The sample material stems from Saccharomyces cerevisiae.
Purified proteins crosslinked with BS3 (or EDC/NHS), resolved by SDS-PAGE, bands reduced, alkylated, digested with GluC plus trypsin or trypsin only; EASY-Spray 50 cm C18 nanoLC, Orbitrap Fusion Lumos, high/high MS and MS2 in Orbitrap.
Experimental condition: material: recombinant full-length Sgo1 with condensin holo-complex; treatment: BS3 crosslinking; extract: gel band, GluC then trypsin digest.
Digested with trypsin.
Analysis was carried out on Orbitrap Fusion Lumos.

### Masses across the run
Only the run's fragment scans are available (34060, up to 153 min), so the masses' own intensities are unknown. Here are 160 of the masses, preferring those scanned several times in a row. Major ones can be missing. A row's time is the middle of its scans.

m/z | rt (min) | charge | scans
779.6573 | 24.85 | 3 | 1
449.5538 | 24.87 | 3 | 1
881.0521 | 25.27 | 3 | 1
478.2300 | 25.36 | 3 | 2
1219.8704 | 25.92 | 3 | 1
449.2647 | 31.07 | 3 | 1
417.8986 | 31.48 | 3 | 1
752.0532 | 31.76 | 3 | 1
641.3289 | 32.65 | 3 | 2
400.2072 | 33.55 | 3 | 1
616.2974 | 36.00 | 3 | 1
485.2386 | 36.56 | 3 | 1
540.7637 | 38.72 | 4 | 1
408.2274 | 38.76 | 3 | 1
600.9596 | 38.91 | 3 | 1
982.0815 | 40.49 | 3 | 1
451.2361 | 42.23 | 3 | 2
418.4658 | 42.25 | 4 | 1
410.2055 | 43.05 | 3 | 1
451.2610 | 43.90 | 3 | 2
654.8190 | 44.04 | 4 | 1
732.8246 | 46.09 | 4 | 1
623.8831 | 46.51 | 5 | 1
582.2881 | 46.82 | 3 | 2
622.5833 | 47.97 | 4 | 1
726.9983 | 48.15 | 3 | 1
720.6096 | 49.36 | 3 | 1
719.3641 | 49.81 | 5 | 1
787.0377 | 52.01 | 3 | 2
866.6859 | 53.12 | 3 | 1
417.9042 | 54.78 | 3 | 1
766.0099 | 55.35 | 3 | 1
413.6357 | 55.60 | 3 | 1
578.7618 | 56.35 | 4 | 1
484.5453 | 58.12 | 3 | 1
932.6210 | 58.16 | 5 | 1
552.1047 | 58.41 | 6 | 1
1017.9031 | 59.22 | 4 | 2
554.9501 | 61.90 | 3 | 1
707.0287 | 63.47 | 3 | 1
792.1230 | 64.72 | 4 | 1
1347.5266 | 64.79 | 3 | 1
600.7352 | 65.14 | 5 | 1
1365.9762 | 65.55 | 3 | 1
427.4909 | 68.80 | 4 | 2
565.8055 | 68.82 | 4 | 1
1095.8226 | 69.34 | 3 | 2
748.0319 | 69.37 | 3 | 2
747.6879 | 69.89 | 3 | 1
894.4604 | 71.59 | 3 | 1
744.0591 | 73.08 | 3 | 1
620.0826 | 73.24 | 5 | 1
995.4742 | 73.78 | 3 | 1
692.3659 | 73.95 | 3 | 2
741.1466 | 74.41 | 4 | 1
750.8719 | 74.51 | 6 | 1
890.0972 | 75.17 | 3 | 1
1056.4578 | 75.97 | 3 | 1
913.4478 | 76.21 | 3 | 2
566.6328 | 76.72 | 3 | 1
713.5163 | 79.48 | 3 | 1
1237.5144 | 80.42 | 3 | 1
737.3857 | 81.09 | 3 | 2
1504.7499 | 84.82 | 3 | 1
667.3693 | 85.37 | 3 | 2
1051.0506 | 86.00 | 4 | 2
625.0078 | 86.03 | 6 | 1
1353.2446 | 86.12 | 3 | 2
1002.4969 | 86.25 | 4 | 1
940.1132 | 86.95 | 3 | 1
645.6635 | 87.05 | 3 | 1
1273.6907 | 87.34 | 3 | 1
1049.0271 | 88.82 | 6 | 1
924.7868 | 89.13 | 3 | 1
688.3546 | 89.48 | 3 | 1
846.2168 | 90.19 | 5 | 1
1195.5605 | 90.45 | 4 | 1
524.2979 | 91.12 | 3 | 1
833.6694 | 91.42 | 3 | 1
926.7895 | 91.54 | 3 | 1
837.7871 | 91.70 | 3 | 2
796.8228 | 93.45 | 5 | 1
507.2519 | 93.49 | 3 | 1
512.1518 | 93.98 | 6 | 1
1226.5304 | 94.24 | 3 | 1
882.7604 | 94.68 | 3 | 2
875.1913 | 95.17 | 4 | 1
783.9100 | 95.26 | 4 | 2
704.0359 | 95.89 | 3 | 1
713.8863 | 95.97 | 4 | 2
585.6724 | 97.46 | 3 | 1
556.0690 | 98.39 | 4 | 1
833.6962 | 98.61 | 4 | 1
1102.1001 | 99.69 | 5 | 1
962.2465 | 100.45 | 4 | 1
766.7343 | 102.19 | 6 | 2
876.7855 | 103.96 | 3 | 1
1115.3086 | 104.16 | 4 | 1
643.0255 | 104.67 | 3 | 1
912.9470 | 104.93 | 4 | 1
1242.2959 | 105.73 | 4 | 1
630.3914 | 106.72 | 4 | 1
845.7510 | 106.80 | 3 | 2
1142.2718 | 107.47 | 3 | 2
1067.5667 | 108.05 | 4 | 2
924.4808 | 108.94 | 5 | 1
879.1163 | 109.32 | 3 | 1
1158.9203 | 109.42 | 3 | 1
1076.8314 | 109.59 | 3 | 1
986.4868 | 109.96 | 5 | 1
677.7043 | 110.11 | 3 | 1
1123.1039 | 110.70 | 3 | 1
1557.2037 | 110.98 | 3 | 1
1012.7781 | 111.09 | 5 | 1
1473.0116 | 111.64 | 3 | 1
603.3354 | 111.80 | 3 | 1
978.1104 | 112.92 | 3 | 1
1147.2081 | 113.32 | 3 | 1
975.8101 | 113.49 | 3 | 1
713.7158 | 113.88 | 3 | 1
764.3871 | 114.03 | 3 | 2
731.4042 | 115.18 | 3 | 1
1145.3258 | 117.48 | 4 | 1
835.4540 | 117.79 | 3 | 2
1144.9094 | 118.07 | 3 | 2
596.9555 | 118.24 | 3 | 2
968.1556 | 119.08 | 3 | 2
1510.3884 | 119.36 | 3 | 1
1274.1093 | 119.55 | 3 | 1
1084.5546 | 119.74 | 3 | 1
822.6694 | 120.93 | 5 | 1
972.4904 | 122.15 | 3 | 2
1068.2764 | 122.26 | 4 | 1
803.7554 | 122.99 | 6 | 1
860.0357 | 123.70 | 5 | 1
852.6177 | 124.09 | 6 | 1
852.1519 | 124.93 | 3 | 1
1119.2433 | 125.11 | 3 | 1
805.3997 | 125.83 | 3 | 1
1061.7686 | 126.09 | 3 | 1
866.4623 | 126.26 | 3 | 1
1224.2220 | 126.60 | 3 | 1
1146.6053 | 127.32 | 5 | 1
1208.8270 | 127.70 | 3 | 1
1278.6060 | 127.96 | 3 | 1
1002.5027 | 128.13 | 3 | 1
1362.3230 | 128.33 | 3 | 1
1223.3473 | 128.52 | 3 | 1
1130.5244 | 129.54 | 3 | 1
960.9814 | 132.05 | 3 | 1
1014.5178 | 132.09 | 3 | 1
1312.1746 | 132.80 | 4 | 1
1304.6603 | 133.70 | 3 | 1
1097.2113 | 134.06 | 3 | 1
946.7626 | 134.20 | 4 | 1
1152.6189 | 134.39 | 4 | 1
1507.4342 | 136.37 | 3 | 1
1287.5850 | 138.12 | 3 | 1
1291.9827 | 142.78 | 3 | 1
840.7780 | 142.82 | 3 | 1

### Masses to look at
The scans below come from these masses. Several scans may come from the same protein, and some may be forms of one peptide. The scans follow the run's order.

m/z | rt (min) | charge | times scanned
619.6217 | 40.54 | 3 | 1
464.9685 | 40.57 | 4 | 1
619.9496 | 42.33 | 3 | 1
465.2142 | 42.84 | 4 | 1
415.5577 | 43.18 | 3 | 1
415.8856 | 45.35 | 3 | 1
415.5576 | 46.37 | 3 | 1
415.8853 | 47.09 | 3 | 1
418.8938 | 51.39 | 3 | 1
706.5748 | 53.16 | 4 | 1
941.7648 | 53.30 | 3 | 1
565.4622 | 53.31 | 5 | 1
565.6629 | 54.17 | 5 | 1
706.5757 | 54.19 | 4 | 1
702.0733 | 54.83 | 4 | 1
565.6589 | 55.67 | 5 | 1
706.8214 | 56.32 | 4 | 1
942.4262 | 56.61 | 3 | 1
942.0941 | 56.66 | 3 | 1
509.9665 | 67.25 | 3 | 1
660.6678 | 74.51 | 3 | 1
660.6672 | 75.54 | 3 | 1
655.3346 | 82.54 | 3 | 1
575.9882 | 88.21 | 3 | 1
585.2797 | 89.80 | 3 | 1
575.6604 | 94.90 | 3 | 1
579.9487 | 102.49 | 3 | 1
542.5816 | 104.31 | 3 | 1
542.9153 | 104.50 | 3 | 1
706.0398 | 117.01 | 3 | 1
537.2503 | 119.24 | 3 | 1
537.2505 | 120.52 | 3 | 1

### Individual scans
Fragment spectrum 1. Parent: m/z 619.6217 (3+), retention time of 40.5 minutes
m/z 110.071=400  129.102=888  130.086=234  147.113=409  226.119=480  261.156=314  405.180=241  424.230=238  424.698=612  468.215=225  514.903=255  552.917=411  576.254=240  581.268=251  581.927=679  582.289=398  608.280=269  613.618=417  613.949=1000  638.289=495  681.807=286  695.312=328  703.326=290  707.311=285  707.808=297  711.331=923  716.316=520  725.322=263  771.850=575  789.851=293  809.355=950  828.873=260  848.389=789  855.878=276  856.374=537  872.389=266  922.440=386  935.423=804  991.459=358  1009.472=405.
Fragment assignments:
147.113 y1 +K
261.156 y2 +N
582.289 y5 +SSF
711.331 y6 +E
848.389 y7 +H
424.698 y7^2
935.423 y8 +S
468.215 y8^2
703.326 y12^2
771.850 y13^2 +H
514.903 y13^3
828.873 y14^2 +N
552.917 y14^3
872.389 y15^2 +S
581.927 y15^3
581.268 b5
695.312 b6 +N
809.355 b7 +N
405.180 b7^2
922.440 b8 +L
1009.472 b9 +S
638.289 b11^2 +HE
681.807 b12^2 +S
725.322 b13^2 +S
855.878 b15^2 +FN
129.102 y1-H2O
130.086 y1-NH3
991.459 b9-H2O
716.316 b13-H2O^2
789.851 b14-H2O^2
613.618 precursor-H2O^3
613.949 precursor-NH3^3
110.071 imm H
856.374 b15^2 isotope
Possible identities:
#1 LSNHENNLSHESSFNK [confident]
Source protein: Shugoshin (SGO1, Q08490)

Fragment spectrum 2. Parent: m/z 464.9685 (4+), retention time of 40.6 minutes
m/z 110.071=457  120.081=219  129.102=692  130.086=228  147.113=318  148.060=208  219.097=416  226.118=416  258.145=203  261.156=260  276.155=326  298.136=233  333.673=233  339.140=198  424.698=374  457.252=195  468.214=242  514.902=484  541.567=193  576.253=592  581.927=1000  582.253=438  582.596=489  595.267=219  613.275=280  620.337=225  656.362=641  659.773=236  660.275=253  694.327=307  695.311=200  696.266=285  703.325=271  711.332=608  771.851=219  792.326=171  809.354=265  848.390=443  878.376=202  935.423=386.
Same neutral mass as scan 1, in a different charge state and at about the same time. Recurring here: that scan's y7, y7^2, y8, y8^2, y12^2, y13^2, y13^3 and y15^3.
Fragment assignments:
147.113 y1 +K
261.156 y2 +N
711.332 y6
848.390 y7 +H
424.698 y7^2
935.423 y8 +S
468.214 y8^2
703.325 y12^2
771.851 y13^2 +H
514.902 y13^3
581.927 y15^3 +SN
695.311 b6
809.354 b7 +N
129.102 y1-H2O
130.086 y1-NH3
298.136 b3-NH3
792.326 b7-NH3
339.140 SNH internal
110.071 imm H
120.081 imm F
Possible identities:
#1 LSNHENNLSHESSFNK [confident]
Source protein: Shugoshin (SGO1, Q08490)

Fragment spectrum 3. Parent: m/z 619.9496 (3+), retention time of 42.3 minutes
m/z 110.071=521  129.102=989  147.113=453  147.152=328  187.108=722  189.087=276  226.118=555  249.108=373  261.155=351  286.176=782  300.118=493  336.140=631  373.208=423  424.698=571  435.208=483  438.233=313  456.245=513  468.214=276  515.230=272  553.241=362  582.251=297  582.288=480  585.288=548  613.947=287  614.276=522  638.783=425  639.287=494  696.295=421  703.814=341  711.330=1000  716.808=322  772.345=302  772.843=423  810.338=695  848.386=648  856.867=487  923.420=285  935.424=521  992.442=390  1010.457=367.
Compared with scan 2, this peptide measures about 0.98 Da heavier. The peaks in common include that scan's y1, y2, y6, y7, y7^2, y8 and y8^2. Moved by the same mass, divided by the ion's charge: scan 2's b6 to 696.295, b7 to 810.338, y12^2 to 703.814, y13^2 to 772.345, y13^3 to 515.230.
Fragment assignments:
147.113 y1 +K
261.155 y2 +N
582.288 y5 +SSF
711.330 y6 +E
848.386 y7 +H
424.698 y7^2
935.424 y8 +S
468.214 y8^2
639.287 y11^2 +N(+0.98)NL
703.814 y12^2 +E
772.345 y13^2 +H
515.230 y13^3
553.241 y14^3 +N
696.295 b6
810.338 b7 +N
923.420 b8 +L
1010.457 b9 +S
638.783 b11^2 +HE
129.102 y1-H2O
992.442 b9-H2O
716.808 b13-H2O^2
613.947 precursor-H2O^3
614.276 precursor-NH3^3
110.071 imm H
772.843 y13^2 isotope
Possible identities:
#1 LSNHEN(+0.98)NLSHESSFNK [fairly confident]
#2 LSNHENN(+0.98)LSHESSFNK [doubtful]
These differ only in where the modification sits.
Source protein: Shugoshin (SGO1, Q08490)

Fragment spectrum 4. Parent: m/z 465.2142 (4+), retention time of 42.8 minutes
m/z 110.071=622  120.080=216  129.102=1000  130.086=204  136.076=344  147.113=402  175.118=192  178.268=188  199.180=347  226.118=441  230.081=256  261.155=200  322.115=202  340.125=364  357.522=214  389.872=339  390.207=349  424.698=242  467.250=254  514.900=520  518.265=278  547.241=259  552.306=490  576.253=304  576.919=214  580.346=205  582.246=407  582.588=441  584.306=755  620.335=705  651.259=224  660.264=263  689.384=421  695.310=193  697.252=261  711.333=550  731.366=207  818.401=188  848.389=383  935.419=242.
The same neutral mass as scan 3, in a different charge state. A modification may sit on another residue here, which would move the fragments between the two sites. Recurring here: that scan's y1, y2, y6, y7, y7^2 and y8.
Fragment assignments:
147.113 y1 +K
261.155 y2 +N
711.333 y6
848.389 y7 +H
424.698 y7^2
935.419 y8 +S
695.310 b6
129.102 y1-H2O
130.086 y1-NH3
110.071 imm H
120.080 imm F
Possible identities:
#1 LSNHENN(+0.98)LSHESSFNK [tentative]
#2 LSN(+0.98)HENNLSHESSFNK [doubtful]
#3 LSNHEN(+0.98)NLSHESSFNK [doubtful]
These differ only in where the modification sits.
Source protein: Shugoshin (SGO1, Q08490)

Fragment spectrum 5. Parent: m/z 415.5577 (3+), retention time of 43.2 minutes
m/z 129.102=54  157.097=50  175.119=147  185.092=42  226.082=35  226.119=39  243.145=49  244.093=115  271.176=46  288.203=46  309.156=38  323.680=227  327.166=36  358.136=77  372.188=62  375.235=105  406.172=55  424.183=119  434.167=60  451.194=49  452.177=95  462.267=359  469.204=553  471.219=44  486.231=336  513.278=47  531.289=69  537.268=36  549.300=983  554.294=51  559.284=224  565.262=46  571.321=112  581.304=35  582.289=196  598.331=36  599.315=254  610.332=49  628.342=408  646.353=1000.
Fragment assignments:
175.119 y1 +R
288.203 y2 +L
375.235 y3 +S
462.267 y4 +S
549.300 y5 +S
646.353 y6 +P
323.680 y6^2
243.145 b2 +KN
372.188 b3 +E
486.231 b4 +N
599.315 b5 +L
271.176 y2-NH3
531.289 y5-H2O
628.342 y6-H2O
226.119 b2-NH3
469.204 b4-NH3
581.304 b5-H2O
582.289 b5-NH3
571.321 a5
157.097 PS-CO internal
185.092 PS internal
226.082 NE-H2O internal
244.093 NE internal
358.136 NEN internal
471.219 NENL internal
Possible identities:
#1 KNENLPSSSLR [confident]
Source protein: Shugoshin (SGO1, Q08490)

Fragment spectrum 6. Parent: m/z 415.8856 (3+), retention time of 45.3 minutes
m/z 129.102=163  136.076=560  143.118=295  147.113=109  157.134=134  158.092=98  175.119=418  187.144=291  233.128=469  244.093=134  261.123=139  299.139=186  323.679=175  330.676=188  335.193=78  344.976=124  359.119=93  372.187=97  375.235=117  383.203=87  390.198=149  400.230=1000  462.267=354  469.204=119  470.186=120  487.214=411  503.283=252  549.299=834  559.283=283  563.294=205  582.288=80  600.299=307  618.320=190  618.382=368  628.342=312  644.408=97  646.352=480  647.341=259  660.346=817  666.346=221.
Against scan 5, the neutral mass is about 0.98 Da heavier. Shared peaks include that scan's b3, y1, y3, y4, y5, y6 and y6^2. Shifted by that mass: that scan's b4 to 487.214, b5 to 600.299.
Fragment assignments:
175.119 y1 +R
375.235 y3 +SL
462.267 y4 +S
549.299 y5 +S
646.352 y6 +P
323.679 y6^2
559.283 y10^2
372.187 b3 +KNE
487.214 b4 +N(+0.98)
600.299 b5 +L
158.092 y1-NH3
628.342 y6-H2O
469.204 b4-H2O
470.186 b4-NH3
582.288 b5-H2O
359.119 NEN(+0.98) internal
Possible identities:
#1 KNEN(+0.98)LPSSSLR [fairly confident]
#2 KN(+0.98)ENLPSSSLR [doubtful]
These differ only in where the modification sits.
Source protein: Shugoshin (SGO1, Q08490)

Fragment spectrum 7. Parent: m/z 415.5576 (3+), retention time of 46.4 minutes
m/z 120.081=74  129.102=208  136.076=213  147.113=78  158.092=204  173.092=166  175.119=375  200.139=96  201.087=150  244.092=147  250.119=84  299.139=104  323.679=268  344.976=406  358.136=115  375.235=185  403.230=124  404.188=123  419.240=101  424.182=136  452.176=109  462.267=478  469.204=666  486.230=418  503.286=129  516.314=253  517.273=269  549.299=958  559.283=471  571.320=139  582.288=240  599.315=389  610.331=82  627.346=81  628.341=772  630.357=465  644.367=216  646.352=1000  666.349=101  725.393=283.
Same precursor as scan 5, but 3 min later. Recurring here: that scan's b4, b5, y1, y3, y4, y5, y6 and y6^2.
Fragment assignments:
175.119 y1 +R
375.235 y3 +SL
462.267 y4 +S
549.299 y5 +S
646.352 y6 +P
323.679 y6^2
486.230 b4
599.315 b5 +L
158.092 y1-NH3
628.341 y6-H2O
469.204 b4-NH3
582.288 b5-NH3
571.320 a5
244.092 NE internal
358.136 NEN internal
Possible identities:
#1 KNENLPSSSLR [confident]
Source protein: Shugoshin (SGO1, Q08490)

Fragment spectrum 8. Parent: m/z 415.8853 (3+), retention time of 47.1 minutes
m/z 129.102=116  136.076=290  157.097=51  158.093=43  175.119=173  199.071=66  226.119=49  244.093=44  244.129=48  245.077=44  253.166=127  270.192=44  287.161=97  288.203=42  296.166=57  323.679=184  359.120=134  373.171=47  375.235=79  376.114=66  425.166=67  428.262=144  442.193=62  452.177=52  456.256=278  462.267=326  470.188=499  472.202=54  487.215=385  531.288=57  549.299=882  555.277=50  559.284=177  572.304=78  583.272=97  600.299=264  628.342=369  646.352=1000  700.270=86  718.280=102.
Same precursor as scan 6, but 2 min later. A modification may sit on another residue here, which would move the fragments between the two sites. The peaks in common include scan 6's b5, y1, y3, y4, y5, y6, y6^2 and y10^2.
Fragment assignments:
175.119 y1 +R
288.203 y2 +L
375.235 y3 +S
462.267 y4 +S
549.299 y5 +S
646.352 y6 +P
323.679 y6^2
559.284 y10^2
244.129 b2 +KN(+0.98)
373.171 b3 +E
487.215 b4 +N
600.299 b5 +L
158.093 y1-NH3
270.192 y2-H2O
531.288 y5-H2O
628.342 y6-H2O
226.119 b2-H2O
470.188 b4-NH3
583.272 b5-NH3
572.304 a5
244.093 EN internal
245.077 N(+0.98)E internal
359.120 N(+0.98)EN internal
472.202 N(+0.98)ENL internal
Possible identities:
#1 KN(+0.98)ENLPSSSLR [fairly confident]
Source protein: Shugoshin (SGO1, Q08490)

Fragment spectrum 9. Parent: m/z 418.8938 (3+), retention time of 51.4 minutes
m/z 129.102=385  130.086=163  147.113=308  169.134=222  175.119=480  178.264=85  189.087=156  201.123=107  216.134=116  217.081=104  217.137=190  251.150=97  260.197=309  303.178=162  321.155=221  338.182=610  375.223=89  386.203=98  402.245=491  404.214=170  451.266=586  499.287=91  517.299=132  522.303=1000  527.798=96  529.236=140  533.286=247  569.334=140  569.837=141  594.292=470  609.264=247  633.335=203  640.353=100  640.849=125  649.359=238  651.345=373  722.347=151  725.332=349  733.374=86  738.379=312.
Fragment assignments:
175.119 y1 +R
338.182 y2 +Y
451.266 y3 +I
522.303 y4 +A
651.345 y5 +E
738.379 y6 +S
216.134 b2 +SK
404.214 b4 +TS
517.299 b5 +I
733.374 b7 +SE
321.155 y2-NH3
633.335 y5-H2O
386.203 b4-H2O
499.287 b5-H2O
189.087 TS internal
201.123 SI internal
217.081 SE internal
Possible identities:
#1 SKTSISEAIYR [confident]
Source protein: Shugoshin (SGO1, Q08490)

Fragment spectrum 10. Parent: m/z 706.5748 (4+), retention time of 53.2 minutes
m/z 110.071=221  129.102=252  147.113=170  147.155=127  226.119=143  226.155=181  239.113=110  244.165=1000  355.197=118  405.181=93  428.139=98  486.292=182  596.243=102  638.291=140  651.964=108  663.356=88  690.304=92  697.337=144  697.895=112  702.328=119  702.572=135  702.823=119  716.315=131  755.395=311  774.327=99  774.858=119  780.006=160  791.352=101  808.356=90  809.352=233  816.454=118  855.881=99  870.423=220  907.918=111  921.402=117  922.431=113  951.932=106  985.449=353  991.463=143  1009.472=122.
Relative to scan 2, the neutral mass is about 966.43 Da heavier. Shared peaks include scan 2's b7 and y1. Shifted by that mass, divided by the ion's charge: that scan's y7^2 to 907.918 (y16^2 here).
Fragment assignments:
147.113 y1 +K
244.165 y2 +P
486.292 y4 +LE
755.395 y7 +GPD
870.423 y8 +D
985.449 y9 +D
774.858 y14^2
907.918 y16^2 +HE
791.352 y21^3
809.352 b7
405.181 b7^2
922.431 b8 +L
1009.472 b9 +S
638.291 b11^2 +HE
855.881 b15^2
651.964 b17^3 +KD
690.304 b18^3 +D
780.006 b21^3 +GPD
129.102 y1-H2O
226.155 y2-H2O
355.197 y3-H2O
991.463 b9-H2O
716.315 b13-H2O^2
702.328 precursor-NH3^4
110.071 imm H
702.572 precursor-NH3^4 isotope
702.823 precursor-NH3^4 2nd isotope
Possible identities:
#1 LSNHENNLSHESSFNKDDGPDLEPK [confident]
Source protein: Shugoshin (SGO1, Q08490)

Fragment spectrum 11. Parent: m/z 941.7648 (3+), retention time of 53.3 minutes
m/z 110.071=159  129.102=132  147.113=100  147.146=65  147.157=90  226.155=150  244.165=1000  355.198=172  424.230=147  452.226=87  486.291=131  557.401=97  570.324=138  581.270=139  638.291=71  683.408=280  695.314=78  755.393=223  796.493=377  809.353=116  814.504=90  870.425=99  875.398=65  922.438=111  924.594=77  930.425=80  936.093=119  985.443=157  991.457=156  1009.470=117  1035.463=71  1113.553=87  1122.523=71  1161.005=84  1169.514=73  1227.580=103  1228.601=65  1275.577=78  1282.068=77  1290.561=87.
Same neutral mass as scan 10, in a different charge state and at about the same time. Recurring here: that scan's b9, b11^2, y1, y2, y4, y7, y8 and y9.
Fragment assignments:
147.113 y1 +K
244.165 y2 +P
486.291 y4 +LE
755.393 y7 +GPD
870.425 y8 +D
985.443 y9 +D
1113.553 y10 +K
1227.580 y11 +N
452.226 b4
581.270 b5 +E
695.314 b6 +N
809.353 b7 +N
922.438 b8 +L
1009.470 b9 +S
1275.577 b11 +HE
638.291 b11^2
1169.514 b21^2
1290.561 b23^2 +LE
129.102 y1-H2O
226.155 y2-H2O
355.198 y3-H2O
991.457 b9-H2O
1161.005 b21-NH3^2
1282.068 b23-NH3^2
424.230 a4
936.093 precursor-NH3^3
110.071 imm H
Possible identities:
#1 LSNHENNLSHESSFNKDDGPDLEPK [confident]
Source protein: Shugoshin (SGO1, Q08490)

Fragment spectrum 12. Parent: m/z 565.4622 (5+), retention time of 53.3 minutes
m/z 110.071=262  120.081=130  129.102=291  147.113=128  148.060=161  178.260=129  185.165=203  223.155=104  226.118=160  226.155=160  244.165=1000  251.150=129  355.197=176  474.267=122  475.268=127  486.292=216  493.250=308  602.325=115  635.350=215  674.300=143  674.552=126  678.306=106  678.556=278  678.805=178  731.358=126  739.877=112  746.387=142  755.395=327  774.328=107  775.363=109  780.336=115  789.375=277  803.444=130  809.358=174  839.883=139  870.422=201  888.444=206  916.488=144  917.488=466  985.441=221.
The same neutral mass as scan 11, at another charge and at about the same time. Recurring here: scan 11's b7, y1, y2, y4, y7, y8 and y9.
Fragment assignments:
147.113 y1 +K
244.165 y2 +P
486.292 y4 +LE
755.395 y7 +GPD
870.422 y8 +D
985.441 y9 +D
731.358 y13^2
809.358 b7
129.102 y1-H2O
226.155 y2-H2O
355.197 y3-H2O
110.071 imm H
120.081 imm F
Possible identities:
#1 LSNHENNLSHESSFNKDDGPDLEPK [fairly confident]
Source protein: Shugoshin (SGO1, Q08490)

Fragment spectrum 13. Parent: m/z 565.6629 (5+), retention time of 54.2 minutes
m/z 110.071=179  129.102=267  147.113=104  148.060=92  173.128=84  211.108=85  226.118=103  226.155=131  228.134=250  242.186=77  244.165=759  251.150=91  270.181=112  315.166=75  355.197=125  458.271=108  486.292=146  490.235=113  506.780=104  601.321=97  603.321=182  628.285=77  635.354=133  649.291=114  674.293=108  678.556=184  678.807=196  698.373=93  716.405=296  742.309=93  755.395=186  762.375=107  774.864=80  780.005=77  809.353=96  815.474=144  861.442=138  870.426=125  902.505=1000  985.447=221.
Fragment assignments:
147.113 y1 +K
244.165 y2 +P
486.292 y4 +LE
601.321 y5 +D
698.373 y6 +P
755.395 y7 +G
870.426 y8 +D
985.447 y9 +D
774.864 y14^2
315.166 b3 +LSN
809.353 b7
780.005 b21^3
129.102 y1-H2O
226.155 y2-H2O
355.197 y3-H2O
173.128 a2
110.071 imm H
Possible identities:
#1 LSNHENNLSHESSFNKDDGPDLEPK via the M+1 peak [fairly confident]
Source protein: Shugoshin (SGO1, Q08490)

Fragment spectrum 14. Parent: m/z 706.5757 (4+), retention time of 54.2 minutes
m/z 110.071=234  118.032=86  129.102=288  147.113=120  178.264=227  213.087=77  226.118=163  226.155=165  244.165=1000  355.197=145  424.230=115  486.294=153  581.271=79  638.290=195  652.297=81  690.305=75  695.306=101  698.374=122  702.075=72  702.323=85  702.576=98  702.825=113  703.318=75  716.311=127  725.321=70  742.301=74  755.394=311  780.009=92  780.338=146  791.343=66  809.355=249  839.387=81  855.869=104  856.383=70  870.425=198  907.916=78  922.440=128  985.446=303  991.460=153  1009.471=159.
The same neutral mass as scan 12, in a different charge state. Recurring here: that scan's b7, y1, y2, y4, y7, y8 and y9.
Fragment assignments:
147.113 y1 +K
244.165 y2 +P
486.294 y4 +LE
698.374 y6 +PD
755.394 y7 +G
870.425 y8 +D
985.446 y9 +D
839.387 y15^2
907.916 y16^2 +H
581.271 b5
695.306 b6 +N
809.355 b7 +N
922.440 b8 +L
1009.471 b9 +S
638.290 b11^2 +HE
725.321 b13^2 +SS
855.869 b15^2 +FN
690.305 b18^3 +KDD
780.009 b21^3 +GPD
129.102 y1-H2O
226.155 y2-H2O
355.197 y3-H2O
791.343 b7-H2O
991.460 b9-H2O
716.311 b13-H2O^2
702.075 precursor-H2O^4
702.323 precursor-NH3^4
213.087 PD internal
110.071 imm H
702.576 precursor-NH3^4 isotope
702.825 precursor-NH3^4 2nd isotope
780.338 b21^3 isotope
Possible identities:
#1 LSNHENNLSHESSFNKDDGPDLEPK [confident]
Source protein: Shugoshin (SGO1, Q08490)

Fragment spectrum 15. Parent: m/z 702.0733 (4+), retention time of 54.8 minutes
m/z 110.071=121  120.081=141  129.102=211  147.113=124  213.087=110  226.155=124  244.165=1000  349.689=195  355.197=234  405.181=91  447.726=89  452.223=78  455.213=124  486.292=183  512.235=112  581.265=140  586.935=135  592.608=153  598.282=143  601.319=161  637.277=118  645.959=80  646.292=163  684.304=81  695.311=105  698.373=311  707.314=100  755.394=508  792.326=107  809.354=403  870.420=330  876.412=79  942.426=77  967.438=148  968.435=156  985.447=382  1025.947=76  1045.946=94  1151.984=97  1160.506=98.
Fragment assignments:
147.113 y1 +K
244.165 y2 +P
486.292 y4 +LE
601.319 y5 +D
698.373 y6 +P
349.689 y6^2
755.394 y7 +G
870.420 y8 +D
985.447 y9 +D
942.426 y17^2
452.223 b4
581.265 b5 +E
695.311 b6 +N
809.354 b7 +N
405.181 b7^2
968.435 b17^2
645.959 b17^3
1025.947 b18^2 +D
684.304 b18^3
1160.506 b21^2 +GPD
129.102 y1-H2O
226.155 y2-H2O
355.197 y3-H2O
967.438 y9-H2O
792.326 b7-NH3
707.314 b13-H2O^2
1045.946 b19-NH3^2
1151.984 b21-NH3^2
213.087 PD internal
455.213 PDLE internal
110.071 imm H
120.081 imm F
646.292 b17^3 isotope
Possible identities:
#1 LSNHENNLS(-18.01)HESSFNKDDGPDLEPK [doubtful]
#2 LSNHENNLSHESS(-18.01)FNKDDGPDLEPK [doubtful]
#3 LSNHENNLSHES(-18.01)SFNKDDGPDLEPK [doubtful]
#4 LSNHENNLSHE(-18.01)SSFNKDDGPDLEPK [doubtful]
These differ only in where the modification sits.
Source protein: Shugoshin (SGO1, Q08490), if the peptide is right

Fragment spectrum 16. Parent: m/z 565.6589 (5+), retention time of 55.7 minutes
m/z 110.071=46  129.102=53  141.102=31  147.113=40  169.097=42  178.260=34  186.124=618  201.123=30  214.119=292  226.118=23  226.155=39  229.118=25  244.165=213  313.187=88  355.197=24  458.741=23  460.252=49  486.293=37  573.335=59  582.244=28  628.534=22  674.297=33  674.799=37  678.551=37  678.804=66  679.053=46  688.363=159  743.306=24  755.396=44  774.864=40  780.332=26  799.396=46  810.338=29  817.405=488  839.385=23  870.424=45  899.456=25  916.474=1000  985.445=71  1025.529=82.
Fragment assignments:
147.113 y1 +K
244.165 y2 +P
486.293 y4 +LE
755.396 y7 +GPD
870.424 y8 +D
985.445 y9 +D
774.864 y14^2
839.385 y15^2 +E
201.123 b2 +LS
810.338 b7
780.332 b21^3
129.102 y1-H2O
226.155 y2-H2O
355.197 y3-H2O
110.071 imm H
Possible identities:
#1 LSN(+0.98)HENNLSHESSFNKDDGPDLEPK [tentative]
#2 LSNHENN(+0.98)LSHESSFNKDDGPDLEPK [doubtful]
#3 LSNHEN(+0.98)NLSHESSFNKDDGPDLEPK [doubtful]
These differ only in where the modification sits.
Source protein: Shugoshin (SGO1, Q08490)

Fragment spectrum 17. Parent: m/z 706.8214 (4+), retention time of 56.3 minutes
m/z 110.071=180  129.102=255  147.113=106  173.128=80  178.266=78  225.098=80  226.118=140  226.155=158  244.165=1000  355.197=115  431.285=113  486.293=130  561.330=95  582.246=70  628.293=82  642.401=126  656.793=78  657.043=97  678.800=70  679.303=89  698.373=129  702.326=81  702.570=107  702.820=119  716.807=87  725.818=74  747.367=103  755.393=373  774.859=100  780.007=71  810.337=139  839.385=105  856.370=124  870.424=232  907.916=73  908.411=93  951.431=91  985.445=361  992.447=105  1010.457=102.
Fragment assignments:
147.113 y1 +K
244.165 y2 +P
486.293 y4 +LE
698.373 y6 +PD
755.393 y7 +G
870.424 y8 +D
985.445 y9 +D
774.859 y14^2
839.385 y15^2 +E
907.916 y16^2 +H
951.431 y17^2 +S
656.793 y23^4
582.246 b5
810.337 b7 +NN
1010.457 b9 +LS
725.818 b13^2
856.370 b15^2 +FN
129.102 y1-H2O
226.155 y2-H2O
355.197 y3-H2O
992.447 b9-H2O
716.807 b13-H2O^2
173.128 a2
702.326 precursor-H2O^4
702.570 precursor-NH3^4
225.098 SH internal
110.071 imm H
657.043 y23^4 isotope
702.820 precursor-NH3^4 isotope
908.411 y16^2 isotope
Possible identities:
#1 LSN(+0.98)HENNLSHESSFNKDDGPDLEPK [tentative]
#2 LSNHENN(+0.98)LSHESSFNKDDGPDLEPK [doubtful]
#3 LSNHEN(+0.98)NLSHESSFNKDDGPDLEPK [doubtful]
These differ only in where the modification sits.
Source protein: Shugoshin (SGO1, Q08490)

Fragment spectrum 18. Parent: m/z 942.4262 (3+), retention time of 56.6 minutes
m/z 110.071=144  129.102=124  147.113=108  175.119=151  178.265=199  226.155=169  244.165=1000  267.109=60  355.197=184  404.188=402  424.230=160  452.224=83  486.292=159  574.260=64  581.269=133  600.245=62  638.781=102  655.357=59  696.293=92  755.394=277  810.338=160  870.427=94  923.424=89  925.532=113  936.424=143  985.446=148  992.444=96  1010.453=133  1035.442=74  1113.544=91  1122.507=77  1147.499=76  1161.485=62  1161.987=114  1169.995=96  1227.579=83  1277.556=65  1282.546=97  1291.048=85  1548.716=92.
Fragment assignments:
147.113 y1 +K
244.165 y2 +P
486.292 y4 +LE
755.394 y7 +GPD
870.427 y8 +D
985.446 y9 +D
1113.544 y10 +K
1227.579 y11 +N
1548.716 y14 +SSF
1122.507 y20^2
452.224 b4
581.269 b5 +E
696.293 b6 +N(+0.98)
810.338 b7 +N
923.424 b8 +L
1010.453 b9 +S
574.260 b10^2 +H
638.781 b11^2 +E
1035.442 b18^2
1169.995 b21^2 +GPD
1291.048 b23^2 +LE
129.102 y1-H2O
226.155 y2-H2O
355.197 y3-H2O
992.444 b9-H2O
1161.485 b21-NH3^2
1282.546 b23-NH3^2
424.230 a4
936.424 precursor-NH3^3
267.109 HE internal
110.071 imm H
1161.987 b21-NH3^2 isotope
Possible identities:
#1 LSNHEN(+0.98)NLSHESSFNKDDGPDLEPK via the M+1 peak [leaning]
#2 LSNHENN(+0.98)LSHESSFNKDDGPDLEPK via the M+1 peak [doubtful]
Source protein: Shugoshin (SGO1, Q08490)

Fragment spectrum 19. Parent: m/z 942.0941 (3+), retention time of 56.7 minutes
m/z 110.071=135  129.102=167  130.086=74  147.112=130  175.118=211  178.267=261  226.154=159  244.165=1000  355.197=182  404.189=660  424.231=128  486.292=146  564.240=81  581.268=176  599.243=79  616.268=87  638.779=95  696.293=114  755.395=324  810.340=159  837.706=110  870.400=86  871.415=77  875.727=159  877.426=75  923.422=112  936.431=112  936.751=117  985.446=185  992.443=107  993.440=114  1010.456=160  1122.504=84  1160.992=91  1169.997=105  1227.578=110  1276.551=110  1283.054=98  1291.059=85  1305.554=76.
Compared with scan 12, this peptide measures about 0.99 Da heavier. Recurring here: that scan's y1, y2, y4, y7 and y9. Shifted by that mass: scan 12's b7 to 810.340.
Fragment assignments:
147.112 y1 +K
244.165 y2 +P
486.292 y4 +LE
755.395 y7 +GPD
985.446 y9 +DD
1227.578 y11 +NK
1122.504 y20^2
581.268 b5
696.293 b6 +N(+0.98)
810.340 b7 +N
923.422 b8 +L
1010.456 b9 +S
1276.551 b11 +HE
638.779 b11^2
1169.997 b21^2
1291.059 b23^2 +LE
129.102 y1-H2O
130.086 y1-NH3
226.154 y2-H2O
355.197 y3-H2O
564.240 b5-NH3
992.443 b9-H2O
1160.992 b21-H2O^2
110.071 imm H
993.440 b9-H2O isotope
Possible identities:
#1 LSNHEN(+0.98)NLSHESSFNKDDGPDLEPK [leaning]
#2 LSNHENN(+0.98)LSHESSFNKDDGPDLEPK [doubtful]
These differ only in where the modification sits.
Source protein: Shugoshin (SGO1, Q08490)

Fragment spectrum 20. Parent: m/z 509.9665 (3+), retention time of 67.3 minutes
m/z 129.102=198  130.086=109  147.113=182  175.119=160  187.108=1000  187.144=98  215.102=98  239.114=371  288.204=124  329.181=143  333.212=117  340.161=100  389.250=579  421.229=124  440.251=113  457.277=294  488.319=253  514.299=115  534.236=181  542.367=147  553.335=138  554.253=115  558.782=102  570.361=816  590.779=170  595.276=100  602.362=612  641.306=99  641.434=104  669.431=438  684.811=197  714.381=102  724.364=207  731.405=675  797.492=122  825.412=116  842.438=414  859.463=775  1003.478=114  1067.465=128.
Fragment assignments:
175.119 y1 +R
288.204 y2 +L
389.250 y3 +T
488.319 y4 +V
602.362 y5 +N
731.405 y6 +E
859.463 y7 +Q
457.277 b4
570.361 b5 +L
669.431 b6 +V
797.492 b7 +Q
714.381 y6-NH3
842.438 y7-NH3
421.229 y7-H2O^2
440.251 b4-NH3
553.335 b5-NH3
542.367 a5
641.434 a6
329.181 ISQ internal
Possible identities:
#1 KISQLVQENVTLR [confident]
Source protein: Shugoshin (SGO1, Q08490)
Likely co-fragmented peptide: DVTHTLGMLDDNKM(+15.99)DSVK (4+, m/z 509.49): y1 147.113, b2 215.102, y3 333.212, b5 554.253, y5 595.276, b7 724.364, y9 1067.465

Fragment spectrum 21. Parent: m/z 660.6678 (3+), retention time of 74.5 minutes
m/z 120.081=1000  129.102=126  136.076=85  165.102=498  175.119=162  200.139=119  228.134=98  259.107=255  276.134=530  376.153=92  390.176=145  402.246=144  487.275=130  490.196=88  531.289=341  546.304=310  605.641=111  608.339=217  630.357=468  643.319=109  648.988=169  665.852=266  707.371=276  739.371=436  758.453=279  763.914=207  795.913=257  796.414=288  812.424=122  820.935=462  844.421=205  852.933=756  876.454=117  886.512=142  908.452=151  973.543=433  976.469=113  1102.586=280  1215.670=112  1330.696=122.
Fragment assignments:
175.119 y1 +R
402.246 y3 +NI
531.289 y4 +E
630.357 y5 +V
758.453 y6 +K
886.512 y7 +Q
973.543 y8 +S
487.275 y8^2
1102.586 y9 +E
1215.670 y10 +L
608.339 y10^2
1330.696 y11 +D
665.852 y11^2
739.371 y12^2 +M(+15.99)
795.913 y13^2 +L
852.933 y14^2 +N
276.134 b2 +FQ
390.176 b3 +N
707.371 y12-CH4SO^2
763.914 y13-CH4SO^2
820.935 y14-CH4SO^2
844.421 y14-NH3^2
908.452 y15-NH3^2
259.107 b2-NH3
200.139 NL-CO internal
228.134 NL internal
376.153 LM(+15.99)D internal
490.196 NLM(+15.99)D internal
120.081 imm F
796.414 y13^2 isotope
Possible identities:
#1 FQNLM(+15.99)DLESQKVENIR [confident]
Source protein: Shugoshin (SGO1, Q08490)

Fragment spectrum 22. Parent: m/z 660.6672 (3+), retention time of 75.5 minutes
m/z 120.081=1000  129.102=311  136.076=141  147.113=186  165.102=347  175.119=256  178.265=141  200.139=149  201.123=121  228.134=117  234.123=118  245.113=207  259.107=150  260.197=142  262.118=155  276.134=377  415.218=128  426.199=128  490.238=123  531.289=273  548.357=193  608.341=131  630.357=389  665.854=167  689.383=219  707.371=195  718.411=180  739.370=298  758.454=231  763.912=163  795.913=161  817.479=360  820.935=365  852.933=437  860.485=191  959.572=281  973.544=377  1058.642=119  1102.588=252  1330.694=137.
The same precursor as scan 21. Recurring here: that scan's y8, y9, y10^2, y11, y11^2, y12^2, y13^2 and y14^2.
Fragment assignments:
175.119 y1 +R
531.289 y4 +ENI
630.357 y5 +V
758.454 y6 +K
973.544 y8 +SQ
1102.588 y9 +E
608.341 y10^2 +L
1330.694 y11 +D
665.854 y11^2
739.370 y12^2 +M(+15.99)
795.913 y13^2 +L
852.933 y14^2 +N
276.134 b2 +FQ
707.371 y12-CH4SO^2
763.912 y13-CH4SO^2
820.935 y14-CH4SO^2
259.107 b2-NH3
200.139 NL-CO internal
228.134 NL internal
120.081 imm F
Possible identities:
#1 FQNLM(+15.99)DLESQKVENIR [confident]
Source protein: Shugoshin (SGO1, Q08490)

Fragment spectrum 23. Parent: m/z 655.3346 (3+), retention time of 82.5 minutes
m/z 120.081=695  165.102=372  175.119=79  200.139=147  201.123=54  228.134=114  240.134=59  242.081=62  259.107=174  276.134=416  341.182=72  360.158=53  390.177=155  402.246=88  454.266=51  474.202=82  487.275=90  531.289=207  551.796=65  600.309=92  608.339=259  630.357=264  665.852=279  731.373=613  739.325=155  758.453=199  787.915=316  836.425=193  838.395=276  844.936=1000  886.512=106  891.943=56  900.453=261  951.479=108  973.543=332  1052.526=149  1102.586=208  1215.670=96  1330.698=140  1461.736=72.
Against scan 22, the neutral mass is about 16.00 Da lighter. Recurring here: scan 22's y4, y5, y6, y8, y9, y10^2, y11 and y11^2. Moved by the same mass, divided by the ion's charge: scan 22's y12^2 to 731.373, y13^2 to 787.915, y14^2 to 844.936.
Fragment assignments:
175.119 y1 +R
402.246 y3 +NI
531.289 y4 +E
630.357 y5 +V
758.453 y6 +K
886.512 y7 +Q
973.543 y8 +S
487.275 y8^2
1102.586 y9 +E
551.796 y9^2
1215.670 y10 +L
608.339 y10^2
1330.698 y11 +D
665.852 y11^2
1461.736 y12 +M
731.373 y12^2
787.915 y13^2 +L
844.936 y14^2 +N
276.134 b2 +FQ
390.177 b3 +N
836.425 y14-NH3^2
900.453 y15-NH3^2
259.107 b2-NH3
200.139 NL-CO internal
228.134 NL internal
360.158 LMD internal
474.202 NLMD internal
120.081 imm F
Possible identities:
#1 FQNLMDLESQKVENIR [confident]
Source protein: Shugoshin (SGO1, Q08490)

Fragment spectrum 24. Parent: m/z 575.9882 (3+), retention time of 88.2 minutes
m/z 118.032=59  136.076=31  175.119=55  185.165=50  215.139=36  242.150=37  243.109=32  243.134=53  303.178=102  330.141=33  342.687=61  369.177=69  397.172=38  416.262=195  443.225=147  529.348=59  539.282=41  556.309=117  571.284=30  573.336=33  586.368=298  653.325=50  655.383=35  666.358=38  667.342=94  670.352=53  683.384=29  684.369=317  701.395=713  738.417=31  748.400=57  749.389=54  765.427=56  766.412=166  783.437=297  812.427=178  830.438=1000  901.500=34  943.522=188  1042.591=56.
Fragment assignments:
175.119 y1 +R
303.178 y2 +Q
416.262 y3 +I
529.348 y4 +I
586.368 y5 +G
701.395 y6 +N(+0.98)
830.438 y7 +E
943.522 y8 +I
1042.591 y9 +V
443.225 b4
556.309 b5 +L
684.369 b6 +Q
783.437 b7 +V
342.687 y6-NH3^2
812.427 y7-H2O
539.282 b5-NH3
666.358 b6-H2O
667.342 b6-NH3
765.427 b7-H2O
766.412 b7-NH3
215.139 IE-CO internal
242.150 QL internal
243.109 NQ internal
243.134 IE internal
330.141 SNQ internal
Possible identities:
#1 LSNQLQVIEN(+0.98)GIIQR [confident]
Source protein: Shugoshin (SGO1, Q08490)

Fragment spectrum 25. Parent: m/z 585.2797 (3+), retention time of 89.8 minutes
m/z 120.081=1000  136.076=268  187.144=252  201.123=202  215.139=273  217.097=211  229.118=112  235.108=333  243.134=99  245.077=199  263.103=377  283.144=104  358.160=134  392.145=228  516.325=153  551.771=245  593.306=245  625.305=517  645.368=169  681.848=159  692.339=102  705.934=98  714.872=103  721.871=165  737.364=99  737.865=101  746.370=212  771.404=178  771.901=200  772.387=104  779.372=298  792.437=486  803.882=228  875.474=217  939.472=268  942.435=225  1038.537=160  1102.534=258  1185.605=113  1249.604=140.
Fragment assignments:
516.325 y4
645.368 y5 +E
792.437 y6 +F
939.472 y7 +M(+15.99)
1102.534 y8 +Y
551.771 y8^2
1249.604 y9 +F
625.305 y9^2
681.848 y10^2 +I
746.370 y11^2 +E
803.882 y12^2 +D
263.103 b2 +FD
392.145 b3 +E
875.474 y7-CH4SO
1038.537 y8-CH4SO
1185.605 y9-CH4SO
593.306 y9-CH4SO^2
737.364 y11-H2O^2
235.108 a2
215.139 EI-CO internal
243.134 EI internal
245.077 DE internal
358.160 DEI internal
120.081 imm F
136.076 imm Y
737.865 y11-H2O^2 isotope
Possible identities:
#1 FDEIFYM(+15.99)FENVRK [confident]
Source protein: Shugoshin (SGO1, Q08490)

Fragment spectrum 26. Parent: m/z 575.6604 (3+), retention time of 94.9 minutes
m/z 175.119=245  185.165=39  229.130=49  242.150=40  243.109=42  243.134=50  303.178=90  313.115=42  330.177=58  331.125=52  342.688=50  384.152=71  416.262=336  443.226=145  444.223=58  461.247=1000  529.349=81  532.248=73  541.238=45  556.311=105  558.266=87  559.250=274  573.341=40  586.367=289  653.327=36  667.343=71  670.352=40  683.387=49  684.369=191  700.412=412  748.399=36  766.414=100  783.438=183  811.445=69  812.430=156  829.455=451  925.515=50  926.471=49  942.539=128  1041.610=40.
Against scan 24, the neutral mass is about 0.98 Da lighter. The peaks in common include that scan's b5, b6, b7, y1, y2, y3, y4 and y5. Shifted by that mass: that scan's y6 to 700.412, y7 to 829.455, y8 to 942.539, y9 to 1041.610.
Fragment assignments:
175.119 y1 +R
303.178 y2 +Q
416.262 y3 +I
529.349 y4 +I
586.367 y5 +G
700.412 y6 +N
829.455 y7 +E
942.539 y8 +I
1041.610 y9 +V
443.226 b4
556.311 b5 +L
684.369 b6 +Q
783.438 b7 +V
683.387 y6-NH3
811.445 y7-H2O
812.430 y7-NH3
925.515 y8-NH3
667.343 b6-NH3
766.414 b7-NH3
242.150 QL internal
243.109 NQ internal
243.134 IE internal
Possible identities:
#1 LSNQLQVIENGIIQR [confident]
Source protein: Shugoshin (SGO1, Q08490)

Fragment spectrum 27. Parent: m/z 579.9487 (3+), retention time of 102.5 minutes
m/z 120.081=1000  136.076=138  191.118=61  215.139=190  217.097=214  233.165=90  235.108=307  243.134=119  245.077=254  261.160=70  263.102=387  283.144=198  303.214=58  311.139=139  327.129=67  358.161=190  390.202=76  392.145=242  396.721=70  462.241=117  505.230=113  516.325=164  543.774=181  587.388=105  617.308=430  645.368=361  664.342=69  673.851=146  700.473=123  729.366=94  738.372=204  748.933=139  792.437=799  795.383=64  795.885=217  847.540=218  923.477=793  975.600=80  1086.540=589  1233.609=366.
Relative to scan 25, the neutral mass is about 15.99 Da lighter. The peaks in common include scan 25's b2, b3, y4, y5 and y6. Shifted by that mass, divided by the ion's charge: that scan's y7 to 923.477, y8 to 1086.540, y8^2 to 543.774, y9 to 1233.609, y9^2 to 617.308.
Fragment assignments:
303.214 y2 +RK
516.325 y4 +NV
645.368 y5 +E
792.437 y6 +F
396.721 y6^2
923.477 y7 +M
462.241 y7^2
1086.540 y8 +Y
543.774 y8^2
1233.609 y9 +F
617.308 y9^2
673.851 y10^2 +I
738.372 y11^2 +E
795.885 y12^2 +D
263.102 b2 +FD
392.145 b3 +E
505.230 b4 +I
729.366 y11-H2O^2
235.108 a2
215.139 EI-CO internal
233.165 IF-CO internal
243.134 EI internal
245.077 DE internal
261.160 IF internal
283.144 FY-CO internal
311.139 FY internal
358.161 DEI internal
390.202 EIF internal
120.081 imm F
136.076 imm Y
Possible identities:
#1 FDEIFYMFENVRK [confident]
Source protein: Shugoshin (SGO1, Q08490)

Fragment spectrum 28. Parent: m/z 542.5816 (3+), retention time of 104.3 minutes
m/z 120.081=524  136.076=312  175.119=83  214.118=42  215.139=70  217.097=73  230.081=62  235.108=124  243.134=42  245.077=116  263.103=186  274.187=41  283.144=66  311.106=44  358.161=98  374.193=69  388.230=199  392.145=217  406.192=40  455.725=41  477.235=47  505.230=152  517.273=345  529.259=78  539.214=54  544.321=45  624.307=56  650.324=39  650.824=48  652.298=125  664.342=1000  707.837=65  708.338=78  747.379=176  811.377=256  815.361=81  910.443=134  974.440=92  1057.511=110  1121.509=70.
Against scan 25, this peptide measures about 128.09 Da lighter. The peaks in common include that scan's b2 and b3. Moved by the same mass: scan 25's y4 to 388.230 (y3 here), y5 to 517.273 (y4 here), y6 to 664.342 (y5 here), y7 to 811.377 (y6 here), y8 to 974.440 (y7 here).
Fragment assignments:
175.119 y1 +R
274.187 y2 +V
388.230 y3 +N
517.273 y4 +E
664.342 y5 +F
811.377 y6 +M(+15.99)
406.192 y6^2
974.440 y7 +Y
1121.509 y8 +F
263.103 b2 +FD
392.145 b3 +E
505.230 b4 +I
652.298 b5 +F
815.361 b6 +Y
747.379 y6-CH4SO
374.193 y6-CH4SO^2
910.443 y7-CH4SO
1057.511 y8-CH4SO
235.108 a2
477.235 a4
624.307 a5
214.118 NV internal
215.139 EI-CO internal
243.134 EI internal
245.077 DE internal
311.106 YM(+15.99) internal
358.161 DEI internal
120.081 imm F
136.076 imm Y
Possible identities:
#1 FDEIFYM(+15.99)FENVR [confident]
Source protein: Shugoshin (SGO1, Q08490)

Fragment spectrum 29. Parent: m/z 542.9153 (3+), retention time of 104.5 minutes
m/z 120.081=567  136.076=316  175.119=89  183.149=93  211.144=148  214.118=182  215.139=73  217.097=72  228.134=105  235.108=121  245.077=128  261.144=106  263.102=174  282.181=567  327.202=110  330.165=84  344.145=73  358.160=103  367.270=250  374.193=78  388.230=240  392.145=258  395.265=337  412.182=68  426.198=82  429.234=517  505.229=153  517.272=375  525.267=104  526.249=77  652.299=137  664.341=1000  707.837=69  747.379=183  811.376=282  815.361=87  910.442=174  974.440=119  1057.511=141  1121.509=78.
Fragment assignments:
175.119 y1 +R
388.230 y3 +NV
517.272 y4 +E
664.341 y5 +F
811.376 y6 +M(+15.99)
974.440 y7 +Y
1121.509 y8 +F
263.102 b2 +FD
392.145 b3 +E
505.229 b4 +I
652.299 b5 +F
815.361 b6 +Y
747.379 y6-CH4SO
910.442 y7-CH4SO
1057.511 y8-CH4SO
235.108 a2
214.118 NV internal
245.077 DE internal
358.160 DEI internal
120.081 imm F
136.076 imm Y
Possible identities:
#1 FDEIFYM(+15.99)FENVR via the M+1 peak [confident]
Source protein: Shugoshin (SGO1, Q08490)

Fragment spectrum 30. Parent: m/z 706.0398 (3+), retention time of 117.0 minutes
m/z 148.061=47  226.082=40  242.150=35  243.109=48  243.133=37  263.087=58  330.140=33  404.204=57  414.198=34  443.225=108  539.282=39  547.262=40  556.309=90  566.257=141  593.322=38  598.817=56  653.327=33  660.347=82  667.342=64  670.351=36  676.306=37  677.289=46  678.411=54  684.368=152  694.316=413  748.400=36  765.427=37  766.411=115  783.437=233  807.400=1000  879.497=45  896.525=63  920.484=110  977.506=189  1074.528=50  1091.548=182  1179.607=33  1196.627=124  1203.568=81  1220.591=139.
Against scan 26, this peptide measures about 391.14 Da heavier. The peaks in common include scan 26's b4, b5, b6 and b7. Moved by the same mass: scan 26's y1 to 566.257 (y4 here), y2 to 694.316 (y5 here), y3 to 807.400 (y6 here), y4 to 920.484 (y7 here), y5 to 977.506 (y8 here).
Fragment assignments:
148.061 y1 +E
263.087 y2 +D
566.257 y4 +RF
694.316 y5 +Q
807.400 y6 +I
404.204 y6^2
920.484 y7 +I
977.506 y8 +G
1091.548 y9 +N
1220.591 y10 +E
667.342 y11^2 +I
443.225 b4
556.309 b5 +L
684.368 b6 +Q
783.437 b7 +V
896.525 b8 +I
1196.627 b11 +ENG
676.306 y5-H2O
677.289 y5-NH3
1074.528 y9-NH3
1203.568 y10-NH3
539.282 b5-NH3
765.427 b7-H2O
766.411 b7-NH3
879.497 b8-NH3
1179.607 b11-NH3
242.150 QL internal
243.109 NQ internal
243.133 IE internal
330.140 SNQ internal
414.198 IENG internal
547.262 QRFD internal
Possible identities:
#1 LSNQLQVIENGIIQRFDE [confident]
Source protein: Shugoshin (SGO1, Q08490)

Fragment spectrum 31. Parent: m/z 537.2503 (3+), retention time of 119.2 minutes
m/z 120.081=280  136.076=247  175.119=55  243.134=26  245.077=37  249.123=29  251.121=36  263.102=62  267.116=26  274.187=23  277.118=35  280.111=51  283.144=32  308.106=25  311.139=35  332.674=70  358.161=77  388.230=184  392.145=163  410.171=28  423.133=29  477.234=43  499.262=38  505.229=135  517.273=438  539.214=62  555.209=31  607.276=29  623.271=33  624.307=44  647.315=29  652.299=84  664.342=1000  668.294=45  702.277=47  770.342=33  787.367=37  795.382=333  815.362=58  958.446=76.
Against scan 28, the neutral mass is about 15.99 Da lighter. Shared peaks include that scan's b4, b5, b6, y1, y2, y3, y4 and y5. Shifted by that mass: scan 28's y6 to 795.382, y7 to 958.446.
Fragment assignments:
175.119 y1 +R
274.187 y2 +V
388.230 y3 +N
517.273 y4 +E
664.342 y5 +F
332.674 y5^2
795.382 y6 +M
958.446 y7 +Y
263.102 b2 +FD
392.145 b3 +E
505.229 b4 +I
652.299 b5 +F
815.362 b6 +Y
499.262 y4-H2O
647.315 y5-NH3
477.234 a4
624.307 a5
787.367 a6
243.134 EI internal
245.077 DE internal
249.123 FE-CO internal
277.118 FE internal
283.144 FY-CO internal
311.139 FY internal
358.161 DEI internal
120.081 imm F
136.076 imm Y
Possible identities:
#1 FDEIFYMFENVR [confident]
Source protein: Shugoshin (SGO1, Q08490)

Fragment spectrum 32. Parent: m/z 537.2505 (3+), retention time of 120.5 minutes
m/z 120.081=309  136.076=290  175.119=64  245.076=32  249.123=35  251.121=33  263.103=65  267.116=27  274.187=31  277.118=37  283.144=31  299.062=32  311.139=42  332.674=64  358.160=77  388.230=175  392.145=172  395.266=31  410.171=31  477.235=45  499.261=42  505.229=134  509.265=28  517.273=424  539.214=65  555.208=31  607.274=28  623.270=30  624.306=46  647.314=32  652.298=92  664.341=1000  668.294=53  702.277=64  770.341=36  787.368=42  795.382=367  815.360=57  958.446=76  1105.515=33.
The same precursor as scan 31. Recurring here: that scan's y1, y2, y3, y4, y5, y5^2, y6 and y7.
Fragment assignments:
175.119 y1 +R
274.187 y2 +V
388.230 y3 +N
517.273 y4 +E
664.341 y5 +F
332.674 y5^2
795.382 y6 +M
958.446 y7 +Y
1105.515 y8 +F
263.103 b2 +FD
392.145 b3 +E
505.229 b4 +I
652.298 b5 +F
815.360 b6 +Y
499.261 y4-H2O
647.314 y5-NH3
477.235 a4
624.306 a5
787.368 a6
245.076 DE internal
249.123 FE-CO internal
277.118 FE internal
283.144 FY-CO internal
311.139 FY internal
358.160 DEI internal
120.081 imm F
136.076 imm Y
Possible identities:
#1 FDEIFYMFENVR [confident]
Source protein: Shugoshin (SGO1, Q08490)

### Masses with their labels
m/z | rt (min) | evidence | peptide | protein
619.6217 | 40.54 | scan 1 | LSNHENNLSHESSFNK | SGO1
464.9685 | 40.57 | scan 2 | LSNHENNLSHESSFNK | SGO1
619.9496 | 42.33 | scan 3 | LSNHEN(+0.98)NLSHESSFNK (site uncertain) | SGO1
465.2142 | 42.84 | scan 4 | LSNHENN(+0.98)LSHESSFNK (site uncertain) | SGO1
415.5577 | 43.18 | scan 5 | KNENLPSSSLR | SGO1
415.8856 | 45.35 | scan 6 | KNEN(+0.98)LPSSSLR (site uncertain) | SGO1
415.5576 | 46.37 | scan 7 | KNENLPSSSLR | SGO1
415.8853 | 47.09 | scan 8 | KN(+0.98)ENLPSSSLR | SGO1
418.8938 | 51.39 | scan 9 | SKTSISEAIYR | SGO1
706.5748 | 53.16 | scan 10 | LSNHENNLSHESSFNKDDGPDLEPK | SGO1
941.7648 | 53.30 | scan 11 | LSNHENNLSHESSFNKDDGPDLEPK | SGO1
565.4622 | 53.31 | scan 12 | LSNHENNLSHESSFNKDDGPDLEPK | SGO1
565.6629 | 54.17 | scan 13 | LSNHENNLSHESSFNKDDGPDLEPK via the M+1 peak | SGO1
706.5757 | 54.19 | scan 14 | LSNHENNLSHESSFNKDDGPDLEPK | SGO1
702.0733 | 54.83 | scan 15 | LSNHENNLS(-18.01)HESSFNKDDGPDLEPK (only a guess) | SGO1, if the peptide is right
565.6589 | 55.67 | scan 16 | LSN(+0.98)HENNLSHESSFNKDDGPDLEPK (site uncertain) | SGO1
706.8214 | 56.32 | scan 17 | LSN(+0.98)HENNLSHESSFNKDDGPDLEPK (site uncertain) | SGO1
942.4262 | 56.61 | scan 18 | LSNHEN(+0.98)NLSHESSFNKDDGPDLEPK via the M+1 peak (uncertain) | SGO1
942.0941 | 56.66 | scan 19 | LSNHEN(+0.98)NLSHESSFNKDDGPDLEPK (site uncertain) | SGO1
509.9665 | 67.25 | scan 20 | KISQLVQENVTLR | SGO1
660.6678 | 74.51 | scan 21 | FQNLM(+15.99)DLESQKVENIR | SGO1
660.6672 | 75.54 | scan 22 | FQNLM(+15.99)DLESQKVENIR | SGO1
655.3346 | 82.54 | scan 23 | FQNLMDLESQKVENIR | SGO1
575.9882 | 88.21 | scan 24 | LSNQLQVIEN(+0.98)GIIQR | SGO1
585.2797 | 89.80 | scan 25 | FDEIFYM(+15.99)FENVRK | SGO1
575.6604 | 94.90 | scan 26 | LSNQLQVIENGIIQR | SGO1
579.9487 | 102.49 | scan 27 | FDEIFYMFENVRK | SGO1
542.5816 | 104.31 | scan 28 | FDEIFYM(+15.99)FENVR | SGO1
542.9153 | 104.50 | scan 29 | FDEIFYM(+15.99)FENVR via the M+1 peak | SGO1
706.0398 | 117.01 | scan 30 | LSNQLQVIENGIIQRFDE | SGO1
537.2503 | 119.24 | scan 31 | FDEIFYMFENVR | SGO1
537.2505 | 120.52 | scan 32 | FDEIFYMFENVR | SGO1

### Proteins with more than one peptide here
- Scans 1, 2, 3, 4, 5, 6, 7, 8, 9, 10, 11, 12, 13, 14, 16, 17, 18, 19, 20, 21, 22, 23, 24, 25, 26, 27, 28, 29, 30, 31 and 32: 10 peptides of Shugoshin (SGO1, Q08490). These scans cover residues 29-44, 71-94, 97-134 and 161-185 of its 590 residues. Scan 15 may belong here too.